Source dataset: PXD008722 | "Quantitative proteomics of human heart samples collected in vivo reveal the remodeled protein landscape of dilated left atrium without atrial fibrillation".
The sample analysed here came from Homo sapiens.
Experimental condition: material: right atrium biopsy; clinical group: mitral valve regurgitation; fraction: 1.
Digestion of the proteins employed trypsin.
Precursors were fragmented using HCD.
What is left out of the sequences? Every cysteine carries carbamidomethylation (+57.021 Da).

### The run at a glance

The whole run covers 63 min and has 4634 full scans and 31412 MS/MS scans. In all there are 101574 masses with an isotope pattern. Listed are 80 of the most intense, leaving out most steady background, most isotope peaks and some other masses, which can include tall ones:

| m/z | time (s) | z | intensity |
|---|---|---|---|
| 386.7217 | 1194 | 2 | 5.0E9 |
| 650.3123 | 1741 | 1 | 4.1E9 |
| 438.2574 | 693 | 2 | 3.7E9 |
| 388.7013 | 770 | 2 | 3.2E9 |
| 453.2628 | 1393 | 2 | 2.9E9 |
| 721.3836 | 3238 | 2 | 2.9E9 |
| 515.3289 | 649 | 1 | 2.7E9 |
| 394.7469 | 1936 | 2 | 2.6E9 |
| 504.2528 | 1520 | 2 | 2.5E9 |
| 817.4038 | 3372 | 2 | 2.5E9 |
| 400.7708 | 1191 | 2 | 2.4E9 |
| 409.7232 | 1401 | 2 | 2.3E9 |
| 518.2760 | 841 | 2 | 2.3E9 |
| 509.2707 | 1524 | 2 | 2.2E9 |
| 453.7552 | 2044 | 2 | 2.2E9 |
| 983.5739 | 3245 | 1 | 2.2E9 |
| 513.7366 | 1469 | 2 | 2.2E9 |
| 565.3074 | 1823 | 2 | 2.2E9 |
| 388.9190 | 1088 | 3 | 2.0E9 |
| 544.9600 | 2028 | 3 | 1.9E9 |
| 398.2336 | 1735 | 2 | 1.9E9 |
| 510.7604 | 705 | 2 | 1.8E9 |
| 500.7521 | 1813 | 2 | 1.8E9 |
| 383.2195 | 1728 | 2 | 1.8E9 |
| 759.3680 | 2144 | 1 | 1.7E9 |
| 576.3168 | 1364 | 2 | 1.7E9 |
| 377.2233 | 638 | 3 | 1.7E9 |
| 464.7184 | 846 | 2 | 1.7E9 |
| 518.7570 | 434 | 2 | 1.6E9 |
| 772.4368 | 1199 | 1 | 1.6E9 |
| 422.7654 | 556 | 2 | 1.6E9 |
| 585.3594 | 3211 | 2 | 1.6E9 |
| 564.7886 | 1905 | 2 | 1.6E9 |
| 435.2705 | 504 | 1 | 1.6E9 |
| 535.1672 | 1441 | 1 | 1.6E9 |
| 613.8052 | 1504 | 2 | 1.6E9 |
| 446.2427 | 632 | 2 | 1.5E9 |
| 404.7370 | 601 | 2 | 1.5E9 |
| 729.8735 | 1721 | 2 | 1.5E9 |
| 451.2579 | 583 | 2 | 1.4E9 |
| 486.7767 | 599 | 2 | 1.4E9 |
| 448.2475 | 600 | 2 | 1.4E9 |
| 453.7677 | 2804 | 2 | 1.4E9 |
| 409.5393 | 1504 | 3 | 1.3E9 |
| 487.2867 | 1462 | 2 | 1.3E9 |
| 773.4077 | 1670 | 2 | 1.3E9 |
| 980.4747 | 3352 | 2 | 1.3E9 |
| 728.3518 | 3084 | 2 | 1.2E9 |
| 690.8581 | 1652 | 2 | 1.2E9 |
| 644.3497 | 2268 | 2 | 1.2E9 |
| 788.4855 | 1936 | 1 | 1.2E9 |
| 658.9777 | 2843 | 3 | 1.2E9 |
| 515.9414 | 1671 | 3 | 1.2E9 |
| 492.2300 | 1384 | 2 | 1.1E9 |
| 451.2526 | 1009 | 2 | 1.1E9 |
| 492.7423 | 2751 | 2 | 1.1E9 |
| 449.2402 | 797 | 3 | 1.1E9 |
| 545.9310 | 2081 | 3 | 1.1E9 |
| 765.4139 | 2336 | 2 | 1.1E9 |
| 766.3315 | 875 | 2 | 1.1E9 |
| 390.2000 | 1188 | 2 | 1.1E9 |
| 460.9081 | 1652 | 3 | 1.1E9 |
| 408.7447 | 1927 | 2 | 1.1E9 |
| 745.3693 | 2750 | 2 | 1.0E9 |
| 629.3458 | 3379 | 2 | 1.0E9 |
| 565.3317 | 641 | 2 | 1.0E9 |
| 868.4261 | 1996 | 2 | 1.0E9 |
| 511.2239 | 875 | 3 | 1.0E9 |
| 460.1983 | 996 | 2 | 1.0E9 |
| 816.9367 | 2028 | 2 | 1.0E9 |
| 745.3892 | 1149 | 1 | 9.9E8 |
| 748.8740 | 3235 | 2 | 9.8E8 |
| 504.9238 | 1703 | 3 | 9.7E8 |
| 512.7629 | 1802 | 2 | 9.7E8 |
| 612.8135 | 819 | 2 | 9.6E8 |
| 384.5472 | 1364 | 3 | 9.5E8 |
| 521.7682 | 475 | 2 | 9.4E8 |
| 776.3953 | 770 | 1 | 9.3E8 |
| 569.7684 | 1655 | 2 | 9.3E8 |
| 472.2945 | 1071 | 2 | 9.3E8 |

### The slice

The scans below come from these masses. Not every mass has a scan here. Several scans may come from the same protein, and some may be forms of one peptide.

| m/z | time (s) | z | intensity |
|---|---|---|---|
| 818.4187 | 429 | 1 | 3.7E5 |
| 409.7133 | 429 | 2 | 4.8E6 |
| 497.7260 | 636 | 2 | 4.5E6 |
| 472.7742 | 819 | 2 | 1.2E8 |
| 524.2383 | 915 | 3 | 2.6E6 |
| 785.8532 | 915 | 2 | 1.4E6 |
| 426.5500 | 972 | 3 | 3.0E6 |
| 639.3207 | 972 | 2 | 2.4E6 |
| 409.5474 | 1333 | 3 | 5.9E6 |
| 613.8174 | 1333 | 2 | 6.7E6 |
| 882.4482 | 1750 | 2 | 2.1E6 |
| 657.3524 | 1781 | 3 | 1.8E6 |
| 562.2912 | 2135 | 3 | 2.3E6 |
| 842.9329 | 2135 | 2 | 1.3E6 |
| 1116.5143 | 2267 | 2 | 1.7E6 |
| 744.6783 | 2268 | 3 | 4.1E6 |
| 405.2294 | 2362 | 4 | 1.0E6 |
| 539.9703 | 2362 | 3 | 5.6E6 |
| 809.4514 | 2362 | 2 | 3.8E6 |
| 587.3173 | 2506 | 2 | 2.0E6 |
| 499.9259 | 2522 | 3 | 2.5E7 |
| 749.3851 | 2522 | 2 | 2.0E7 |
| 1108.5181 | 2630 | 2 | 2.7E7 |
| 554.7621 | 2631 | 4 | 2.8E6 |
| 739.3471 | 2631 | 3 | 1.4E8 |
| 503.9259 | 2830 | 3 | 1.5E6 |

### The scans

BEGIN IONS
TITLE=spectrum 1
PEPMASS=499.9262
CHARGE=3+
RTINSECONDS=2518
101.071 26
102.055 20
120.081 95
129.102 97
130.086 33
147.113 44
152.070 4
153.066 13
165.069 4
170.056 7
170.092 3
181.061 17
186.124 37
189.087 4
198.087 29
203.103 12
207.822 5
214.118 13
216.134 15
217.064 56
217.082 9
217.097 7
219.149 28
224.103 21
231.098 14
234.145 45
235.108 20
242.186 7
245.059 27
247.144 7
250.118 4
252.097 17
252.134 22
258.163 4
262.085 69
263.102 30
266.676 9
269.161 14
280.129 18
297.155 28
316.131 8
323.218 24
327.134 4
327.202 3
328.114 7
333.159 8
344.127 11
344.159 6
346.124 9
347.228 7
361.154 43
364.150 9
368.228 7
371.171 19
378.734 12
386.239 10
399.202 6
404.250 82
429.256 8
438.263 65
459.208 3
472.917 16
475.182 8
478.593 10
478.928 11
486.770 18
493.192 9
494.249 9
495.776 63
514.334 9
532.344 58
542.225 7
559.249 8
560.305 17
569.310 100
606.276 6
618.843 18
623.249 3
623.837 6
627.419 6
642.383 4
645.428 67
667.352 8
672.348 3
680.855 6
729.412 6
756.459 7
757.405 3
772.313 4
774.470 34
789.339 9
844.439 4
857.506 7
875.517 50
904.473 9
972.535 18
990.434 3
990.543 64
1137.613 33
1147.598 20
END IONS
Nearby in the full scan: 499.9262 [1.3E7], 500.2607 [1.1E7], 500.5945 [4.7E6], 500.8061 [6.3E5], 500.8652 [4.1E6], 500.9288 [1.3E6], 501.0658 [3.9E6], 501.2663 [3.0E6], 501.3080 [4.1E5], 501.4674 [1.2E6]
Peptide: M[+15.9949]NVFDTELKGLSK (confidence 99%)
From: Sarcoplasmic/endoplasmic reticulum calcium ATPase 2 (ATP2A2, P16615)
Matched peaks:
147.113 y1
234.145 y2
347.228 y3
404.250 y4
532.344 y5
266.676 y5^2+
645.428 y6
323.218 y6^2+
774.470 y7
875.517 y8
438.263 y8^2+
990.543 y9
495.776 y9^2+
1137.613 y10
569.310 y10^2+
618.843 y11^2+
262.085 b2
361.154 b3
623.249 b5
129.102 y1-18
130.086 y1-17
216.134 y2-18
386.239 y4-18
514.334 y5-18
258.163 y5-17^2+
627.419 y6-18
756.459 y7-18
378.734 y7-18^2+
857.506 y8-18
429.256 y8-18^2+
972.535 y9-18
486.770 y9-18^2+
560.305 y10-18^2+
667.352 y12-17^2+
198.087 b2-64
245.059 b2-17
297.155 b3-64
344.127 b3-17
559.249 b5-64
789.339 b7-64
333.159 a3
478.593 precursor-64^3+
494.249 precursor-17^3+
186.124 internal-KG
189.087 internal-DT-28
203.103 internal-TE-28
214.118 internal-NV
217.082 internal-DT
219.149 internal-VF-28
231.098 internal-TE
235.108 internal-FD-28
242.186 internal-LK
247.144 internal-VF
263.102 internal-FD
328.114 internal-DTE-18
346.124 internal-DTE
364.150 internal-FDT
459.208 internal-DTEL
493.192 internal-FDTE
102.055 imm(E)
120.081 imm(F)
478.928 precursor-64^3+ iso1

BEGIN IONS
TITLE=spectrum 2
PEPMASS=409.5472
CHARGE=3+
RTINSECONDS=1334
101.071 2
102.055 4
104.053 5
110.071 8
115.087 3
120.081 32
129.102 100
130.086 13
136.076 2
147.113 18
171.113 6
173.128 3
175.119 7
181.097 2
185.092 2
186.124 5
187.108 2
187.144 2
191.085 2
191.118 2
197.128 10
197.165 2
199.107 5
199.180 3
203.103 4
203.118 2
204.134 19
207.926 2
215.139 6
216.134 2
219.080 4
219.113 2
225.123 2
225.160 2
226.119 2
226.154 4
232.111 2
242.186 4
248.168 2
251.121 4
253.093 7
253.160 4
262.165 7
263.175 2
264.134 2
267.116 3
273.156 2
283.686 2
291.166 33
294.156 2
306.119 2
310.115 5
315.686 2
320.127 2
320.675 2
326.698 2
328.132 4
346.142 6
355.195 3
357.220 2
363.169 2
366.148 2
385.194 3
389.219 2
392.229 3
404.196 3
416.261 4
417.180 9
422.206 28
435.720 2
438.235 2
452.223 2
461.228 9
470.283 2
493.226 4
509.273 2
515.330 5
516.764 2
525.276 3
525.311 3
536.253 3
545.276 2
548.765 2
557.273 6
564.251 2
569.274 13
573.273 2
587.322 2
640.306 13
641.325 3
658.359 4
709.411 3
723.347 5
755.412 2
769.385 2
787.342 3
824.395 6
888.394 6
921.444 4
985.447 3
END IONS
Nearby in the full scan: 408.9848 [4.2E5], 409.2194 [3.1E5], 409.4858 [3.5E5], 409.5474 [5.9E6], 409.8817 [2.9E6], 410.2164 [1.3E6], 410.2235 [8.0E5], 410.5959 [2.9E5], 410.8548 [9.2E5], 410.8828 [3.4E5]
Peptide: LKPTM[+15.9949]AFMSGK (confidence 99%)
From: Hydroxysteroid dehydrogenase-like protein 2 (HSDL2, Q6YN16)
Matched peaks:
147.113 y1
204.134 y2
291.166 y3
422.206 y4
569.274 y5
640.306 y6
787.342 y7
888.394 y8
985.447 y9
493.226 y9^2+
557.273 y10^2+
242.186 b2
587.322 b5
658.359 b6
129.102 y1-18
130.086 y1-17
186.124 y2-18
187.108 y2-17
273.156 y3-18
404.196 y4-18
723.347 y7-64
824.395 y8-64
921.444 y9-64
461.228 y9-64^2+
525.276 y10-64^2+
548.765 y10-17^2+
225.160 b2-17
320.675 b6-18^2+
320.127 internal-TM[+15.9949]A
328.132 internal-PTM[+15.9949]-18
346.142 internal-PTM[+15.9949]
366.148 internal-M[+15.9949]AF
417.180 internal-PTM[+15.9949]A
564.251 internal-PTM[+15.9949]AF
104.053 imm(M)
120.081 imm(F)

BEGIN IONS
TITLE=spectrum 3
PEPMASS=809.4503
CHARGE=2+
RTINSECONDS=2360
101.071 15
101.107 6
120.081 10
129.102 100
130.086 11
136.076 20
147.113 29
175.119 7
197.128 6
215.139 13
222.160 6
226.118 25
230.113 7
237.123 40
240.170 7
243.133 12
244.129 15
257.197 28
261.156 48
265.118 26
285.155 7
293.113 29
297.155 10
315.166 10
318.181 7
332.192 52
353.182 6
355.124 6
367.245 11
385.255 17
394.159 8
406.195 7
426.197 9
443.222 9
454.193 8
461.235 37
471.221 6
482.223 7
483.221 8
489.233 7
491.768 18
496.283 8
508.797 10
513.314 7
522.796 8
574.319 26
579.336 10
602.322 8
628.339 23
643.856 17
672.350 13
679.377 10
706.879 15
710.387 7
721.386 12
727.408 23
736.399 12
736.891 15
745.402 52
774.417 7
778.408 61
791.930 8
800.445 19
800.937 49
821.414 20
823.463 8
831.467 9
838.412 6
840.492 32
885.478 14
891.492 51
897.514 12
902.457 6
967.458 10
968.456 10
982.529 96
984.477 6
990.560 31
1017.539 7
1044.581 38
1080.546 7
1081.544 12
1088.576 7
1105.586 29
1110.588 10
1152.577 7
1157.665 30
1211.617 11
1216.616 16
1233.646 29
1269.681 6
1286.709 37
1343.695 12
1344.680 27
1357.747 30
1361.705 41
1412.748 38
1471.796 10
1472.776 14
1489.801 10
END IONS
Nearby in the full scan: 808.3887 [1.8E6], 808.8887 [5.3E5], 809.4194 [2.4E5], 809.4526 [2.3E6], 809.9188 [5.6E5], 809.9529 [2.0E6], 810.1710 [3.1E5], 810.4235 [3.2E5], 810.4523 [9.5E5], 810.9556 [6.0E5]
Peptide: KKQQDVLGFLEANK (confidence 99%)
From: Adapter SH3BGRL (SH3BGRL, O75368)
Matched peaks:
147.113 y1
261.156 y2
332.192 y3
461.235 y4
574.319 y5
721.386 y6
778.408 y7
891.492 y8
990.560 y9
1105.586 y10
1233.646 y11
1361.705 y12
1489.801 y13
745.402 y13^2+
257.197 b2
385.255 b3
513.314 b4
628.339 b5
727.408 b6
840.492 b7
897.514 b8
1044.581 b9
522.796 b9^2+
1157.665 b10
579.336 b10^2+
1286.709 b11
643.856 b11^2+
1357.747 b12
679.377 b12^2+
1471.796 b13
736.399 b13^2+
129.102 y1-18
130.086 y1-17
244.129 y2-17
315.166 y3-17
443.222 y4-18
1216.616 y11-17
1343.695 y12-18
1344.680 y12-17
672.350 y12-18^2+
1472.776 y13-17
736.891 y13-17^2+
240.170 b2-17
367.245 b3-18
496.283 b4-17
710.387 b6-17
823.463 b7-17
1269.681 b11-17
101.107 a1
800.445 precursor-18^2+
800.937 precursor-17^2+
215.139 internal-LE-28
243.133 internal-LE
318.181 internal-LGF
471.221 internal-QQDV
101.071 imm(Q)
120.081 imm(F)

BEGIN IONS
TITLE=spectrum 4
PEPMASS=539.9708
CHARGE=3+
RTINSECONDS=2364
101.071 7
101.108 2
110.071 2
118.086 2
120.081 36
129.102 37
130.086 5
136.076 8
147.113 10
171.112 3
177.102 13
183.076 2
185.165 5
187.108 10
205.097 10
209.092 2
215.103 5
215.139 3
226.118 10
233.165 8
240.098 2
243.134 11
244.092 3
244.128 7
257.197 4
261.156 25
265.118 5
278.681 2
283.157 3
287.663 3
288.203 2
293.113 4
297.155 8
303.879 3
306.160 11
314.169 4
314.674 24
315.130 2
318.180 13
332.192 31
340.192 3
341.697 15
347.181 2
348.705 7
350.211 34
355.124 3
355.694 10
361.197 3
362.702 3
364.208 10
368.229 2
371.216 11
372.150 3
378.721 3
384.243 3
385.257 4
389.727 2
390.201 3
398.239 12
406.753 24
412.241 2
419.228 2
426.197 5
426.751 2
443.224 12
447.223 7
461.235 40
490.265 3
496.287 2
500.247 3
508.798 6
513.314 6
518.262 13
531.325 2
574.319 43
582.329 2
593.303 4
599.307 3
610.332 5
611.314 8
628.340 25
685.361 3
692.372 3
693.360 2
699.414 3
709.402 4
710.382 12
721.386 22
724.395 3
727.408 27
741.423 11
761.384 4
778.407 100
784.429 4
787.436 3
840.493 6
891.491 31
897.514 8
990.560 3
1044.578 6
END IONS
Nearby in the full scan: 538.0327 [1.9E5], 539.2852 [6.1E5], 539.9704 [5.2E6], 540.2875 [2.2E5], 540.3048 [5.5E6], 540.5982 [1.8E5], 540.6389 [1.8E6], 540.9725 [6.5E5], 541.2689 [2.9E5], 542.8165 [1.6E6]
The same neutral mass as scan 3, in a different charge state and at about the same time. The peaks in common include that scan's y2, y3, y4, y5, y6, y7, y8 and y9.
Peptide: KKQQDVLGFLEANK (confidence 99%)
From: Adapter SH3BGRL (SH3BGRL, O75368)
Matched peaks:
147.113 y1
261.156 y2
332.192 y3
461.235 y4
574.319 y5
287.663 y5^2+
721.386 y6
361.197 y6^2+
778.407 y7
891.491 y8
990.560 y9
257.197 b2
129.102 b2^2+
385.257 b3
513.314 b4
628.340 b5
314.674 b5^2+
727.408 b6
364.208 b6^2+
840.493 b7
897.514 b8
1044.578 b9
130.086 y1-17
244.128 y2-17
443.224 y4-18
761.384 y7-17
368.229 b3-17
496.287 b4-17
610.332 b5-18
611.314 b5-17
306.160 b5-17^2+
709.402 b6-18
710.382 b6-17
355.694 b6-17^2+
412.241 b7-17^2+
101.108 a1
699.414 a6
171.112 internal-LG
177.102 internal-GF-28
187.108 internal-DV-28
205.097 internal-GF
215.103 internal-DV
215.139 internal-LE-28
243.134 internal-LE
244.092 internal-QD
314.169 internal-LEA
315.130 internal-EAN
318.180 internal-LGF
372.150 internal-QQD
390.201 internal-FLE
447.223 internal-GFLE
500.247 internal-KQQD
101.071 imm(Q)
120.081 imm(F)

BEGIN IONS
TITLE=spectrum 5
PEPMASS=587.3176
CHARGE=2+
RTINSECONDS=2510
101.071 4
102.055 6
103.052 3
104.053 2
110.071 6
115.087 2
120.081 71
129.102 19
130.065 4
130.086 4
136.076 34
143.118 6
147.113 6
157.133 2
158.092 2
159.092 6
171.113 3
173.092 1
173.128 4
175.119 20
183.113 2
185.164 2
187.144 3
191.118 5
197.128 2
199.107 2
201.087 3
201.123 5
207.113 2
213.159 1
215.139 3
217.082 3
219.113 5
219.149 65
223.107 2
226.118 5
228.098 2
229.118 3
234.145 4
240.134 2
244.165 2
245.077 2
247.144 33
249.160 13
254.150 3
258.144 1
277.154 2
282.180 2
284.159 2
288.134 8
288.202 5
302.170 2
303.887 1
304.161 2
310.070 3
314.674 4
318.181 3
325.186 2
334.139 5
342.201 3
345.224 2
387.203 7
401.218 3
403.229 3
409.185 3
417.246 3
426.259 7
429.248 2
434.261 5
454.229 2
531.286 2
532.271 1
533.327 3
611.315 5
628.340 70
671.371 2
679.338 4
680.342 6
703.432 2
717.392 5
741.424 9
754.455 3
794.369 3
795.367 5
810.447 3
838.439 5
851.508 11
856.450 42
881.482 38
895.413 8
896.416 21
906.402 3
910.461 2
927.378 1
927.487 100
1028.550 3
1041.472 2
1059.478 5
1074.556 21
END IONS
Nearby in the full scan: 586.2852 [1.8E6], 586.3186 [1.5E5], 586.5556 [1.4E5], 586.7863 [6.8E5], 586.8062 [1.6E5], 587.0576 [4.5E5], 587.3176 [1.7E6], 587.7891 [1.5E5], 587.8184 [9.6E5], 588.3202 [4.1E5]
Peptide: VFAS[+27.9949]LPQVER (confidence 90%)
From: WD repeat-containing protein 1 (WDR1, O75083)
Matched peaks:
175.119 y1
304.161 y2
403.229 y3
531.286 y4
628.340 y5
314.674 y5^2+
741.424 y6
856.450 y7
927.487 y8
1074.556 y9
247.144 b2
318.181 b3
158.092 y1-17
611.315 y5-17
838.439 y7-18
910.461 y8-17
219.149 a2
191.118 internal-FA-28
201.123 internal-S[+27.9949]L-28
219.113 internal-FA
226.118 internal-PQ
229.118 internal-S[+27.9949]L
325.186 internal-PQV
334.139 internal-FAS[+27.9949]
454.229 internal-S[+27.9949]LPQ
101.071 imm(Q)
102.055 imm(E)
120.081 imm(F)

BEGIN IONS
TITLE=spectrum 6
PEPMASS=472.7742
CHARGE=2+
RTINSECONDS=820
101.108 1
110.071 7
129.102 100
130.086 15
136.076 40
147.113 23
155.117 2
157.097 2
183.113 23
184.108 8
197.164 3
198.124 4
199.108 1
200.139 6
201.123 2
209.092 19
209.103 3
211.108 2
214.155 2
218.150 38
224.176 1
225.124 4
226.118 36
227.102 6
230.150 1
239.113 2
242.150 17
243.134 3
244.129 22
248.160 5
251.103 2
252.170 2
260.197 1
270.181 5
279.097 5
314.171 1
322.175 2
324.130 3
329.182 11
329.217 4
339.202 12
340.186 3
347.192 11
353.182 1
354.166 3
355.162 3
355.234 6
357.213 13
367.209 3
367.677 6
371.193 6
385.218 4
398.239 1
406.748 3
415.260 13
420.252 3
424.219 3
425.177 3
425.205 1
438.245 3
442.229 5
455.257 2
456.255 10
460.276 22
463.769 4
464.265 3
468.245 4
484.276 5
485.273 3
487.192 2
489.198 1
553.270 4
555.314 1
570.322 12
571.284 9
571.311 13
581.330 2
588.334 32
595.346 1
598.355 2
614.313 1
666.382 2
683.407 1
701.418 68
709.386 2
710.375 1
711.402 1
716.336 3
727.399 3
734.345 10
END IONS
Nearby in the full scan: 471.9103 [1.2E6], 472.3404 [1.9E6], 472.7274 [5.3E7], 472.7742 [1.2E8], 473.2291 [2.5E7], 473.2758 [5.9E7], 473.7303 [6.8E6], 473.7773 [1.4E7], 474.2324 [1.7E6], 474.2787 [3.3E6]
Peptide: KDLQELAK (confidence 70%) or something else (confidence 30%)
Matched peaks:
147.113 y1
218.150 y2
460.276 y4
588.334 y5
701.418 y6
244.129 b2
357.213 b3
485.273 b4
614.313 b5
727.399 b6
129.102 y1-18
130.086 y1-17
200.139 y2-18
201.123 y2-17
570.322 y5-18
571.311 y5-17
683.407 y6-18
226.118 b2-18
227.102 b2-17
339.202 b3-18
340.186 b3-17
468.245 b4-17
709.386 b6-18
710.375 b6-17
101.108 a1
329.217 a3
463.769 precursor-18^2+
464.265 precursor-17^2+
214.155 internal-LQ-28
225.124 internal-EL-18
242.150 internal-LQ
243.134 internal-EL
314.171 internal-ELA
353.182 internal-LQE-18
371.193 internal-LQE
442.229 internal-QELA
484.276 internal-LQEL

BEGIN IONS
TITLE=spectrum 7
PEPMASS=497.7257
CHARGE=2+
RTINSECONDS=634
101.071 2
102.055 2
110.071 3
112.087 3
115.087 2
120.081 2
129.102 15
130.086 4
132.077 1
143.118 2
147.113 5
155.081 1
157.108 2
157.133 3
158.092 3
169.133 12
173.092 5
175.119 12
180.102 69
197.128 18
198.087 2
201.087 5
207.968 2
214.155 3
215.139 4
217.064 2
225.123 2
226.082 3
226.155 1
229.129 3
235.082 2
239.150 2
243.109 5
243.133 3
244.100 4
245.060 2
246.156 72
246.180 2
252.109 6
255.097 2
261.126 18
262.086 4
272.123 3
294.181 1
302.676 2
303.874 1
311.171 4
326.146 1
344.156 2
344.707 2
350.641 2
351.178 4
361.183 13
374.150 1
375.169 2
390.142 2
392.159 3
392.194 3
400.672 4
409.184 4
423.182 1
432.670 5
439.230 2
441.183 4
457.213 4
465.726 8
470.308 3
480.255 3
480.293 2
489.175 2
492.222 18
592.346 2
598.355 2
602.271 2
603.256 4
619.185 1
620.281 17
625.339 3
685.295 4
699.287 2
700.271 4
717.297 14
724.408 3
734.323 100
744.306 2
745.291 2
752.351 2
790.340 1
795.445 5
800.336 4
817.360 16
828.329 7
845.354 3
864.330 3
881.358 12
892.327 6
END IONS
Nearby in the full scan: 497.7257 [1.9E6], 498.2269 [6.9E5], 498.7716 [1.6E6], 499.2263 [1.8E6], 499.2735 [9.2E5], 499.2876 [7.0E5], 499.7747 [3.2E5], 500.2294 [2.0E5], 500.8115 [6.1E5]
Peptide: LM[+15.9949]NQMN[+0.9840]AR (confidence 99%)
From: Hydroxysteroid dehydrogenase-like protein 2 (HSDL2, Q6YN16)
Matched peaks:
175.119 y1
246.156 y2
361.183 y3
492.222 y4
620.281 y5
734.323 y6
881.358 y7
441.183 y7^2+
261.126 b2
375.169 b3
157.108 y1-18
158.092 y1-17
229.129 y2-17
344.156 y3-17
603.256 y5-17
717.297 y6-17
817.360 y7-64
864.330 y7-17
409.184 y7-64^2+
432.670 y7-17^2+
197.128 b2-64
311.171 b3-64
439.230 b4-64
685.295 b6-64
465.726 precursor-64^2+
243.109 internal-NQ
262.086 internal-M[+15.9949]N
374.150 internal-NQM
390.142 internal-M[+15.9949]NQ
489.175 internal-NQMN[+0.9840]
101.071 imm(Q)
112.087 imm(R-17)

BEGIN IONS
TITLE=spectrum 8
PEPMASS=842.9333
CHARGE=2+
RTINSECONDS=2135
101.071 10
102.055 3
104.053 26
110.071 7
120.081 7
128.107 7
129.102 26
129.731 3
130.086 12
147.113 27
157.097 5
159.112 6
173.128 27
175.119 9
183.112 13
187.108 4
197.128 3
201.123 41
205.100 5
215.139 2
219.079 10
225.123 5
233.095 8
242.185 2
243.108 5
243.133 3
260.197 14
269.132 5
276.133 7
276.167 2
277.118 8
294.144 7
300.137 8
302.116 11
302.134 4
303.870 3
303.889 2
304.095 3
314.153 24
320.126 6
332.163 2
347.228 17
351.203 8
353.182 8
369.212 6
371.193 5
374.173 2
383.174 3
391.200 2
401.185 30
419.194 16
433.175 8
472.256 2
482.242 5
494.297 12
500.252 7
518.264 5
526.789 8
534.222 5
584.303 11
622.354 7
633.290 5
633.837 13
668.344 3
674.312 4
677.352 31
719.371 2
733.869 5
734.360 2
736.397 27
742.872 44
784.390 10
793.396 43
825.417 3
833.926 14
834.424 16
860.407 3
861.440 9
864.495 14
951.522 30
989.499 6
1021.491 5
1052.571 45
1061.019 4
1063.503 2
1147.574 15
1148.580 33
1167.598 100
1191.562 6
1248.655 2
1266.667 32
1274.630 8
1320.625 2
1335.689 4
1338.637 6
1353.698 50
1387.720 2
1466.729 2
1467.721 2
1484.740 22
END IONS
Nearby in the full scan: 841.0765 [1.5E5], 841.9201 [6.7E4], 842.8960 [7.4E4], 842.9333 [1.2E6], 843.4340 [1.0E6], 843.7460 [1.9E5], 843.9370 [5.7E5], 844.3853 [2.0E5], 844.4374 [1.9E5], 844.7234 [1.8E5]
Peptide: VTMSVDTSKNQFSLK (confidence 99%)
From: Immunoglobulin heavy variable 4-28 (IGHV4-28, A0A0C4DH34)
Matched peaks:
147.113 y1
260.197 y2
347.228 y3
494.297 y4
622.354 y5
736.397 y6
864.495 y7
951.522 y8
1052.571 y9
526.789 y9^2+
1167.598 y10
584.303 y10^2+
1266.667 y11
633.837 y11^2+
1353.698 y12
677.352 y12^2+
1484.740 y13
742.872 y13^2+
793.396 y14^2+
201.123 b2
332.163 b3
419.194 b4
518.264 b5
633.290 b6
1063.503 b10
1191.562 b11
1338.637 b12
129.102 y1-18
130.086 y1-17
242.185 y2-18
719.371 y6-17
1248.655 y11-18
1335.689 y12-18
668.344 y12-18^2+
1466.729 y13-18
1467.721 y13-17
733.869 y13-18^2+
734.360 y13-17^2+
784.390 y14-18^2+
183.112 b2-18
314.153 b3-18
401.185 b4-18
500.252 b5-18
1320.625 b12-18
173.128 a2
391.200 a4
833.926 precursor-18^2+
834.424 precursor-17^2+
159.112 internal-SV-28
187.108 internal-SV
205.100 internal-TM-28
219.079 internal-MS
233.095 internal-TM
243.108 internal-NQ
276.133 internal-QF
302.116 internal-TMS-18
302.134 internal-SVD
320.126 internal-TMS
433.175 internal-MSVD
101.071 imm(Q)
104.053 imm(M)
120.081 imm(F)

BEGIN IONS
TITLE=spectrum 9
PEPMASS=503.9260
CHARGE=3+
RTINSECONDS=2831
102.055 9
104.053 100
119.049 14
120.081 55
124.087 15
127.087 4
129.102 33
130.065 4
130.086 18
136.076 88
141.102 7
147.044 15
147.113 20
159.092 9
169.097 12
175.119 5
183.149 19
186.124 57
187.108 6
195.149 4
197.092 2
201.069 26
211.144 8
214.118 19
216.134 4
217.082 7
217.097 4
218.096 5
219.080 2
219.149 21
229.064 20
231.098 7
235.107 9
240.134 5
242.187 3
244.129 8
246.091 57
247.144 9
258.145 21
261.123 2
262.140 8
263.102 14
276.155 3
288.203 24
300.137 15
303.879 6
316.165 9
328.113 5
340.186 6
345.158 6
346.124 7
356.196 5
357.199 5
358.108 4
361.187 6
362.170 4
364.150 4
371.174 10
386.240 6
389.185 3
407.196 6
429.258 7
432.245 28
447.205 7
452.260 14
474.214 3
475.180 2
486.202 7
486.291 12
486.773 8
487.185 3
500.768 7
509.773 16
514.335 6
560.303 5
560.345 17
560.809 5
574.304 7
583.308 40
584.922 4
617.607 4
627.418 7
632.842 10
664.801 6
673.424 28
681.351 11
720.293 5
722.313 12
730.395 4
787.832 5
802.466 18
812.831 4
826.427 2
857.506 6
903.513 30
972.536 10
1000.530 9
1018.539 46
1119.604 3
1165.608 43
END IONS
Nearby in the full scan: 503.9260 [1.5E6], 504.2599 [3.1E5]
Peptide: MNVFDTELKGLS[+27.9949]K (confidence 90%)
From: Sarcoplasmic/endoplasmic reticulum calcium ATPase 2 (ATP2A2, P16615)
Matched peaks:
147.113 y1
262.140 y2
432.245 y4
560.345 y5
673.424 y6
802.466 y7
903.513 y8
452.260 y8^2+
1018.539 y9
509.773 y9^2+
1165.608 y10
583.308 y10^2+
632.842 y11^2+
246.091 b2
345.158 b3
129.102 y1-18
130.086 y1-17
244.129 y2-18
1000.530 y9-18
500.768 y9-18^2+
574.304 y10-18^2+
681.351 y12-17^2+
229.064 b2-17
474.214 b4-18
218.096 a2
186.124 internal-KG
214.118 internal-NV
217.082 internal-DT
219.149 internal-VF-28
231.098 internal-TE
235.107 internal-FD-28
242.187 internal-LK
247.144 internal-VF
263.102 internal-FD
328.113 internal-DTE-18
346.124 internal-DTE
361.187 internal-NVF
362.170 internal-VFD
364.150 internal-FDT
102.055 imm(E)
104.053 imm(M)
120.081 imm(F)

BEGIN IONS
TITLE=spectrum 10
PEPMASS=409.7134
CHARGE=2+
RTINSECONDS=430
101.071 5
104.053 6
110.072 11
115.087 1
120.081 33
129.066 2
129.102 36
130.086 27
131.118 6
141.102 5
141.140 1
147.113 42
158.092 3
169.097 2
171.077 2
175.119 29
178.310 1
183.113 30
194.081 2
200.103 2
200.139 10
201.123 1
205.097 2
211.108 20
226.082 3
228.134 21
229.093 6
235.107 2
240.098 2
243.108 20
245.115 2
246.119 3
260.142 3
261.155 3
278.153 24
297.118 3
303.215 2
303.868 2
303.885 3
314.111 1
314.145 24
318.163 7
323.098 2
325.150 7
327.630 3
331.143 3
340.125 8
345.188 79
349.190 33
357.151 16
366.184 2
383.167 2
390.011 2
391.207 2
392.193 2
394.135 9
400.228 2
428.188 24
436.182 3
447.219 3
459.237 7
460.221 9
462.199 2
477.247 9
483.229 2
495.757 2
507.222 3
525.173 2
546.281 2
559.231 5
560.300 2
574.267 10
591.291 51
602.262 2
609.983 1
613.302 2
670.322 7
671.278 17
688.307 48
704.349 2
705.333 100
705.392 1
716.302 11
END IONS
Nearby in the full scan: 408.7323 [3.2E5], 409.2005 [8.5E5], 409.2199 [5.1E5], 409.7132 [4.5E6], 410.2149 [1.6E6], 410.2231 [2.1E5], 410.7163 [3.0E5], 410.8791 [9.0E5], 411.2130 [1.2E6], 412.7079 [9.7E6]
Peptide: LNNQAMK (confidence 99%)
From: Optineurin (OPTN, Q96CV9)
Matched peaks:
147.113 y1
278.153 y2
349.190 y3
477.247 y4
591.291 y5
705.333 y6
228.134 b2
129.102 y1-18
130.086 y1-17
260.142 y2-18
459.237 y4-18
460.221 y4-17
574.267 y5-17
688.307 y6-17
211.108 b2-17
325.150 b3-17
200.139 a2
200.103 internal-QA
229.093 internal-NN
243.108 internal-NQ
314.145 internal-NQA
331.143 internal-QAM
357.151 internal-NNQ
428.188 internal-NNQA
101.071 imm(Q)
104.053 imm(M)

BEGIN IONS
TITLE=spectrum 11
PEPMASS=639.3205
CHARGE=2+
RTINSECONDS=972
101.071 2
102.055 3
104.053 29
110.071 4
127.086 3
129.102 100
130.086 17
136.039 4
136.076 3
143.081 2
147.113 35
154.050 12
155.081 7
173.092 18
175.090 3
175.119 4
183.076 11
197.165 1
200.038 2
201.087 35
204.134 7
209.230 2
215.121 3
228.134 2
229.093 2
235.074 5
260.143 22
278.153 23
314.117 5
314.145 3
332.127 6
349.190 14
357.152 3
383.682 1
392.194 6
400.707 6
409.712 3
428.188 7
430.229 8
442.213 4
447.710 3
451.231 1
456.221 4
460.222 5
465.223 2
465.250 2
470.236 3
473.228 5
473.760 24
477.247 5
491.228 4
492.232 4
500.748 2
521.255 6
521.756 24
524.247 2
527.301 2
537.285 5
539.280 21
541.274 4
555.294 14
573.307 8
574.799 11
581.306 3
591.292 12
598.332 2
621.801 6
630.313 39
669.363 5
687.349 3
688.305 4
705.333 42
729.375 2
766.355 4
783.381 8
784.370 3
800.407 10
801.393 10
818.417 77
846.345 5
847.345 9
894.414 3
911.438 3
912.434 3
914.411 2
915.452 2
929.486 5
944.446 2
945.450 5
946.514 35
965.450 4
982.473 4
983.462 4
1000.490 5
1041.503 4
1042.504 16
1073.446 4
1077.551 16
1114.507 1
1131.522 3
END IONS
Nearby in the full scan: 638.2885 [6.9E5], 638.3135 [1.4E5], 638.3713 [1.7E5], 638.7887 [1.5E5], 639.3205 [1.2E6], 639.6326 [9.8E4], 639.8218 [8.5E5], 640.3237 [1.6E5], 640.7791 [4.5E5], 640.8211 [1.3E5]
Compared with scan 10, this peptide measures about 459.21 Da heavier. Recurring here: that scan's y1, y2, y3, y4, y5 and y6. Shifted by that mass: that scan's b2 to 687.349 (b6 here).
Peptide: EAMKLNNQAMK (confidence 99%)
From: Optineurin (OPTN, Q96CV9)
Matched peaks:
147.113 y1
278.153 y2
349.190 y3
477.247 y4
591.292 y5
705.333 y6
818.417 y7
409.712 y7^2+
946.514 y8
473.760 y8^2+
1077.551 y9
539.280 y9^2+
574.799 y10^2+
201.087 b2
332.127 b3
460.222 b4
573.307 b5
687.349 b6
801.393 b7
1000.490 b9
500.748 b9^2+
1131.522 b10
129.102 y1-18
130.086 y1-17
260.143 y2-18
688.305 y6-17
929.486 y8-17
465.250 y8-17^2+
183.076 b2-18
314.117 b3-18
442.213 b4-18
555.294 b5-18
783.381 b7-18
784.370 b7-17
392.194 b7-18^2+
911.438 b8-18
456.221 b8-18^2+
982.473 b9-18
983.462 b9-17
492.232 b9-17^2+
1114.507 b10-17
102.055 a1
173.092 a2
630.313 precursor-18^2+
228.134 internal-LN
229.093 internal-NN
314.145 internal-NQA
357.152 internal-NNQ
428.188 internal-NNQA
470.236 internal-LNNQ
101.071 imm(Q)
104.053 imm(M)
912.434 b8-18 iso1

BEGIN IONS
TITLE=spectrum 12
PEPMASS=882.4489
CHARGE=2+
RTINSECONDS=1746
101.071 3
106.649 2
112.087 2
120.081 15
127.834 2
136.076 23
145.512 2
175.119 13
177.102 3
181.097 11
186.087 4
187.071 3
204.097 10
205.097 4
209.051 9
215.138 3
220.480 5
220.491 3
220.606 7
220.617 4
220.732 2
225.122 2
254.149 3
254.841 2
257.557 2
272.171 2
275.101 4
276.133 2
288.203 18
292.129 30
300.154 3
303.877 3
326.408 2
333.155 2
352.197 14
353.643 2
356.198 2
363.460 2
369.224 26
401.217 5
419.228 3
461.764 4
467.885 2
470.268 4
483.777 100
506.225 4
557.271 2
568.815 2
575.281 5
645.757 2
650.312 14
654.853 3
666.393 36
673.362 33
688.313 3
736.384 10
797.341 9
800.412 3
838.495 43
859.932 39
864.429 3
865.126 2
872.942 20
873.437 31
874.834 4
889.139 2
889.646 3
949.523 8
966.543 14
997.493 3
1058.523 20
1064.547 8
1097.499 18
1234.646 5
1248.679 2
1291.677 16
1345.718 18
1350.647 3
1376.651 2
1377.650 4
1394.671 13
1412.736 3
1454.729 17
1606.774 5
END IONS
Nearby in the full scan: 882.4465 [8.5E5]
Peptide: none found

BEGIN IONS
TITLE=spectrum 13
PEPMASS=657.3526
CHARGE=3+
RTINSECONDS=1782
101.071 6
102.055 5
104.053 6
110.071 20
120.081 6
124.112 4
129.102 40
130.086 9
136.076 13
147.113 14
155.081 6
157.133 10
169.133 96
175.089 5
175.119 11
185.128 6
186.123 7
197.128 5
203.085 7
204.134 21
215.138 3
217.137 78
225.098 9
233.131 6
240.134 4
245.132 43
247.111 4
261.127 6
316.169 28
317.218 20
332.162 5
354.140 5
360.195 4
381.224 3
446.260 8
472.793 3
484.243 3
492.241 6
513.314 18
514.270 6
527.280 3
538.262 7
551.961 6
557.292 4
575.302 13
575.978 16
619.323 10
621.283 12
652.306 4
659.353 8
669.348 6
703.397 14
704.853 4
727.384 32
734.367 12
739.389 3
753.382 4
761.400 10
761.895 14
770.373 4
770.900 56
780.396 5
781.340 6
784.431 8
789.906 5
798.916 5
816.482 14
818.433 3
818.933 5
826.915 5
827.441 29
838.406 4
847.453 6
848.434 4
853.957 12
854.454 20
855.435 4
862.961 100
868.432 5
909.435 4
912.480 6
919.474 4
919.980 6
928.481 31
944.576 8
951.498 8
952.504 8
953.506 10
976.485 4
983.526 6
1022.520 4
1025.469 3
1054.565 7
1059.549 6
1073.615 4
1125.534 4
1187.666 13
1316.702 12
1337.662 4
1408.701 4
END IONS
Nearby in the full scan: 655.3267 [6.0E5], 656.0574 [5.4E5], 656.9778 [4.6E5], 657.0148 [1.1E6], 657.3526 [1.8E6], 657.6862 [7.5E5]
Peptide: LMALSHENEKLKEELGK selected as M+1 (confidence 99%)
From: Optineurin (OPTN, Q96CV9)
Matched peaks:
147.113 y1
204.134 y2
317.218 y3
446.260 y4
575.302 y5
703.397 y6
816.482 y7
944.576 y8
472.793 y8^2+
1073.615 y9
1187.666 y10
1316.702 y11
727.384 y12^2+
770.900 y13^2+
827.441 y14^2+
551.961 y14^3+
862.961 y15^2+
928.481 y16^2+
619.323 y16^3+
245.132 b2
316.169 b3
1025.469 b9
826.915 b14^2+
129.102 y1-18
130.086 y1-17
186.123 y2-18
557.292 y5-18
761.895 y13-18^2+
818.433 y14-18^2+
818.933 y14-17^2+
853.957 y15-18^2+
854.454 y15-17^2+
919.474 y16-18^2+
217.137 a2
157.133 internal-AL-28
175.089 internal-MA-28
185.128 internal-AL
203.085 internal-MA
225.098 internal-SH
354.140 internal-SHE
102.055 imm(E)
104.053 imm(M)
110.071 imm(H)
919.980 y16-18^2+ iso1

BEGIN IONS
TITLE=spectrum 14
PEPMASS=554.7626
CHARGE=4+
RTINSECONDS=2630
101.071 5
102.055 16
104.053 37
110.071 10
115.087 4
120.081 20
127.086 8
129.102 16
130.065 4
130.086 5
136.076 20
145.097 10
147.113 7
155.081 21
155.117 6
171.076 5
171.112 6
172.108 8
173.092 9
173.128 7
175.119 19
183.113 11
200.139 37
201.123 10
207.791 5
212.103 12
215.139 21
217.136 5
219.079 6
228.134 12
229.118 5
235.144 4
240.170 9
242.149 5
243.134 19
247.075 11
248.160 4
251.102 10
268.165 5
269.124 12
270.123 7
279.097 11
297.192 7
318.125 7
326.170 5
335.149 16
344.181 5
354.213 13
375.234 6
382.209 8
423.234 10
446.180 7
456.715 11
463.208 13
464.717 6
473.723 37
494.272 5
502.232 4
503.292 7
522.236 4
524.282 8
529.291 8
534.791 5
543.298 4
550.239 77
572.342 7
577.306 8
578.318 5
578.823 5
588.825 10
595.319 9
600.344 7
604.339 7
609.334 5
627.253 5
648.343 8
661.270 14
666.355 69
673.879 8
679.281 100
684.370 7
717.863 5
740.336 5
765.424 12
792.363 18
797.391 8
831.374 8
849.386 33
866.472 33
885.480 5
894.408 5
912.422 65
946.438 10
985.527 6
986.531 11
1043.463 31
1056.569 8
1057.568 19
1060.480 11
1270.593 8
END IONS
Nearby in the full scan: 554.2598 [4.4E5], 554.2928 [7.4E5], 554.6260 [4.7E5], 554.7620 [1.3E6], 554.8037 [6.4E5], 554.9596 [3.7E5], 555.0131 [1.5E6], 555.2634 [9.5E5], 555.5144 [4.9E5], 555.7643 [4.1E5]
Peptide: TAIHTAAMDMLGGPGIESQCR (confidence 99%)
From: Hydroxysteroid dehydrogenase-like protein 2 (HSDL2, Q6YN16)
Matched peaks:
175.119 y1
335.149 y2
463.208 y3
550.239 y4
679.281 y5
792.363 y6
849.386 y7
946.438 y8
473.723 y8^2+
502.232 y9^2+
1060.480 y10
173.092 b2
423.234 b4
524.282 b5
595.319 b6
666.355 b7
797.391 b8
912.422 b9
456.715 b9^2+
1043.463 b10
522.236 b10^2+
1270.593 b13
318.125 y2-17
446.180 y3-17
661.270 y5-18
831.374 y7-18
464.717 y8-18^2+
155.081 b2-18
268.165 b3-18
577.306 b6-18
648.343 b7-18
894.408 b9-18
145.097 a2
171.112 internal-LG
212.103 internal-GGP
215.139 internal-IE-28
219.079 internal-MD-28
228.134 internal-LGG
243.134 internal-IE
247.075 internal-MD
269.124 internal-GGPG
101.071 imm(Q)
102.055 imm(E)
104.053 imm(M)
110.071 imm(H)

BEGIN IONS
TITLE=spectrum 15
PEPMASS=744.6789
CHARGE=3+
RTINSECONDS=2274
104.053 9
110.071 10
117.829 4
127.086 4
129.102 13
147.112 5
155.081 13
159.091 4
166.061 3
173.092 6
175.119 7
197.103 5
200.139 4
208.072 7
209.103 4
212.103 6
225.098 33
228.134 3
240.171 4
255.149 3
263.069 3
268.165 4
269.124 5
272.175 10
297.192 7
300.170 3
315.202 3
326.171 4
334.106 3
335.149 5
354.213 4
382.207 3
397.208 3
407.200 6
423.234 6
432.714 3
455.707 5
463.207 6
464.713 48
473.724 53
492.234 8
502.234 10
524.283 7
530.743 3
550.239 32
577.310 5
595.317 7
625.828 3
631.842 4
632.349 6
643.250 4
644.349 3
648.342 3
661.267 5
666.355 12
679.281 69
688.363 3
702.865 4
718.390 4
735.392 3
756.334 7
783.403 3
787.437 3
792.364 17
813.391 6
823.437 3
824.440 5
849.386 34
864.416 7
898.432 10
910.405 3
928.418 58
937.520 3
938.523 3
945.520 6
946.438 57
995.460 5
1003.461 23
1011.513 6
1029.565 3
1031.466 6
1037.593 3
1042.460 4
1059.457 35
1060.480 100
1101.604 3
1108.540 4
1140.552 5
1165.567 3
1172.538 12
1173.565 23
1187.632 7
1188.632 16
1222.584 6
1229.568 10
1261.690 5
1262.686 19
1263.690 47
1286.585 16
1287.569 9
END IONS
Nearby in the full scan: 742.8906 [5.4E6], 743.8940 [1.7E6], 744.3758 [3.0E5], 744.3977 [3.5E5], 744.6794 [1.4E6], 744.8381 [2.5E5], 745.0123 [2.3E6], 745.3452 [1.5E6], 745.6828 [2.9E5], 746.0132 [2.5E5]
Against scan 14, the neutral mass is about 15.99 Da heavier. Recurring here: scan 14's y4, y5, y6, y7, y8, y8^2+, y9^2+ and y10. Moved by the same mass, divided by the ion's charge: scan 14's b8 to 813.391, b9 to 928.418, b9^2+ to 464.713, b10 to 1059.457, b13 to 1286.585.
Peptide: TAIHTAAM[+15.9949]DMLGGPGIESQCR (confidence 99%)
From: Hydroxysteroid dehydrogenase-like protein 2 (HSDL2, Q6YN16)
Matched peaks:
175.119 y1
335.149 y2
463.207 y3
550.239 y4
679.281 y5
792.364 y6
849.386 y7
946.438 y8
473.724 y8^2+
1003.461 y9
502.234 y9^2+
1060.480 y10
530.743 y10^2+
1173.565 y11
173.092 b2
423.234 b4
524.283 b5
595.317 b6
666.355 b7
813.391 b8
407.200 b8^2+
928.418 b9
464.713 b9^2+
1059.457 b10
1172.538 b11
1229.568 b12
1286.585 b13
661.267 y5-18
1287.569 y12-17
155.081 b2-18
268.165 b3-18
577.310 b6-18
648.342 b7-18
864.416 b9-64
910.405 b9-18
455.707 b9-18^2+
995.460 b10-64
1108.540 b11-64
1165.567 b12-64
1222.584 b13-64
1031.466 a10
212.103 internal-GGP
228.134 internal-LGG
263.069 internal-M[+15.9949]D
269.124 internal-GGPG
334.106 internal-AM[+15.9949]D
397.208 internal-PGIE
104.053 imm(M)
110.071 imm(H)

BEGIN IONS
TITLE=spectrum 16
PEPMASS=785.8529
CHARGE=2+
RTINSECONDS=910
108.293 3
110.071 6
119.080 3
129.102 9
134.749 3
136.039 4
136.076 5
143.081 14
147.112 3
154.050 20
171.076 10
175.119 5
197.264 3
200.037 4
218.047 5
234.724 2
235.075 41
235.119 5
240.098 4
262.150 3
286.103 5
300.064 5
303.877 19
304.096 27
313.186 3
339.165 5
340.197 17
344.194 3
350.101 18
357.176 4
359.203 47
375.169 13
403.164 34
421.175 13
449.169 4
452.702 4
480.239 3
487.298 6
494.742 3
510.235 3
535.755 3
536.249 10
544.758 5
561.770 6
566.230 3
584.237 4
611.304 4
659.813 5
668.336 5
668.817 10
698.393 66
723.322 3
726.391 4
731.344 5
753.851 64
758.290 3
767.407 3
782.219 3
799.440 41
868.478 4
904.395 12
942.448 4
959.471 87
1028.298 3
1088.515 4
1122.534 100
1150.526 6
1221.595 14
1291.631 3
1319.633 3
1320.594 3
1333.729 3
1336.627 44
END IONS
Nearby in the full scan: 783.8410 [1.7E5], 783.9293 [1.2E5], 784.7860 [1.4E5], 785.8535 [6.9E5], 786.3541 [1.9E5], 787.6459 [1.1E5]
Peptide: SM[+15.9949]S[+27.9949]VYCTPNKPSR (confidence 90%)
From: Sarcoplasmic/endoplasmic reticulum calcium ATPase 2 (ATP2A2, P16615)
Matched peaks:
175.119 y1
262.150 y2
359.203 y3
487.298 y4
698.393 y6
799.440 y7
959.471 y8
480.239 y8^2+
1122.534 y9
561.770 y9^2+
1221.595 y10
611.304 y10^2+
1336.627 y11
668.817 y11^2+
235.075 b2
350.101 b3
449.169 b4
942.448 y8-17
659.813 y11-18^2+
171.076 b2-64
286.103 b3-64
421.175 a4
753.851 precursor-64^2+
313.186 internal-KPS
340.197 internal-PNK
136.076 imm(Y)

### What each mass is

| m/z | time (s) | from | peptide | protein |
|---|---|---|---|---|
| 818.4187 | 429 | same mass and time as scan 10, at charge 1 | LNNQAMK | OPTN |
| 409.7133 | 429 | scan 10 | LNNQAMK | OPTN |
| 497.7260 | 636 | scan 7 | LM[+15.9949]NQMN[+0.9840]AR | HSDL2 |
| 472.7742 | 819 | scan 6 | KDLQELAK (uncertain) | - |
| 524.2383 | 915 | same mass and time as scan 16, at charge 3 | SM[+15.9949]S[+27.9949]VYCTPNKPSR | ATP2A2 |
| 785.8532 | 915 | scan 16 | SM[+15.9949]S[+27.9949]VYCTPNKPSR | ATP2A2 |
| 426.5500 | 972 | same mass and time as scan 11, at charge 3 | EAMKLNNQAMK | OPTN |
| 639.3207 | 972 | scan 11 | EAMKLNNQAMK | OPTN |
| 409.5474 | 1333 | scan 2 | LKPTM[+15.9949]AFMSGK | HSDL2 |
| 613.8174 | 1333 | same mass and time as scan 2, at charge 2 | LKPTM[+15.9949]AFMSGK | HSDL2 |
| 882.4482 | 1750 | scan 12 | unknown | - |
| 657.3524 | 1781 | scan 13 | LMALSHENEKLKEELGK selected as M+1 | OPTN |
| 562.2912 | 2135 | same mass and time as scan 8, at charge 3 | VTMSVDTSKNQFSLK | IGHV4-28 |
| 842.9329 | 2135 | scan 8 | VTMSVDTSKNQFSLK | IGHV4-28 |
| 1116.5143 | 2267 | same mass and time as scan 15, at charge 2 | TAIHTAAM[+15.9949]DMLGGPGIESQCR | HSDL2 |
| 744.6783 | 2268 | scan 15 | TAIHTAAM[+15.9949]DMLGGPGIESQCR | HSDL2 |
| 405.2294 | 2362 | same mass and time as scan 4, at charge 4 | KKQQDVLGFLEANK | SH3BGRL |
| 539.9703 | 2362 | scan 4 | KKQQDVLGFLEANK | SH3BGRL |
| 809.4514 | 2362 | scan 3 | KKQQDVLGFLEANK | SH3BGRL |
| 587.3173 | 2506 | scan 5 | VFAS[+27.9949]LPQVER | WDR1 |
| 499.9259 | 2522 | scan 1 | M[+15.9949]NVFDTELKGLSK | ATP2A2 |
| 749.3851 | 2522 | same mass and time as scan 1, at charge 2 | M[+15.9949]NVFDTELKGLSK | ATP2A2 |
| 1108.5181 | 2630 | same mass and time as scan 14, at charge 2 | TAIHTAAMDMLGGPGIESQCR | HSDL2 |
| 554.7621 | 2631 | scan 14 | TAIHTAAMDMLGGPGIESQCR | HSDL2 |
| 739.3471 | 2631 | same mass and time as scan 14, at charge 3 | TAIHTAAMDMLGGPGIESQCR | HSDL2 |
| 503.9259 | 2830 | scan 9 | MNVFDTELKGLS[+27.9949]K | ATP2A2 |

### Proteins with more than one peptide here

- Scans 1, 9 and 16: 2 peptides of Sarcoplasmic/endoplasmic reticulum calcium ATPase 2 (ATP2A2, P16615). These scans cover residues 452-464 and 493-505 of its 1042 residues.
- Scans 2, 7, 14 and 15: 3 peptides of Hydroxysteroid dehydrogenase-like protein 2 (HSDL2, Q6YN16). These scans cover residues 199-219, 384-394 and 410-417 of its 418 residues.
- Scans 10, 11 and 13: 3 peptides of Optineurin (OPTN, Q96CV9). These scans cover residues 56-66 and 97-113 of its 577 residues.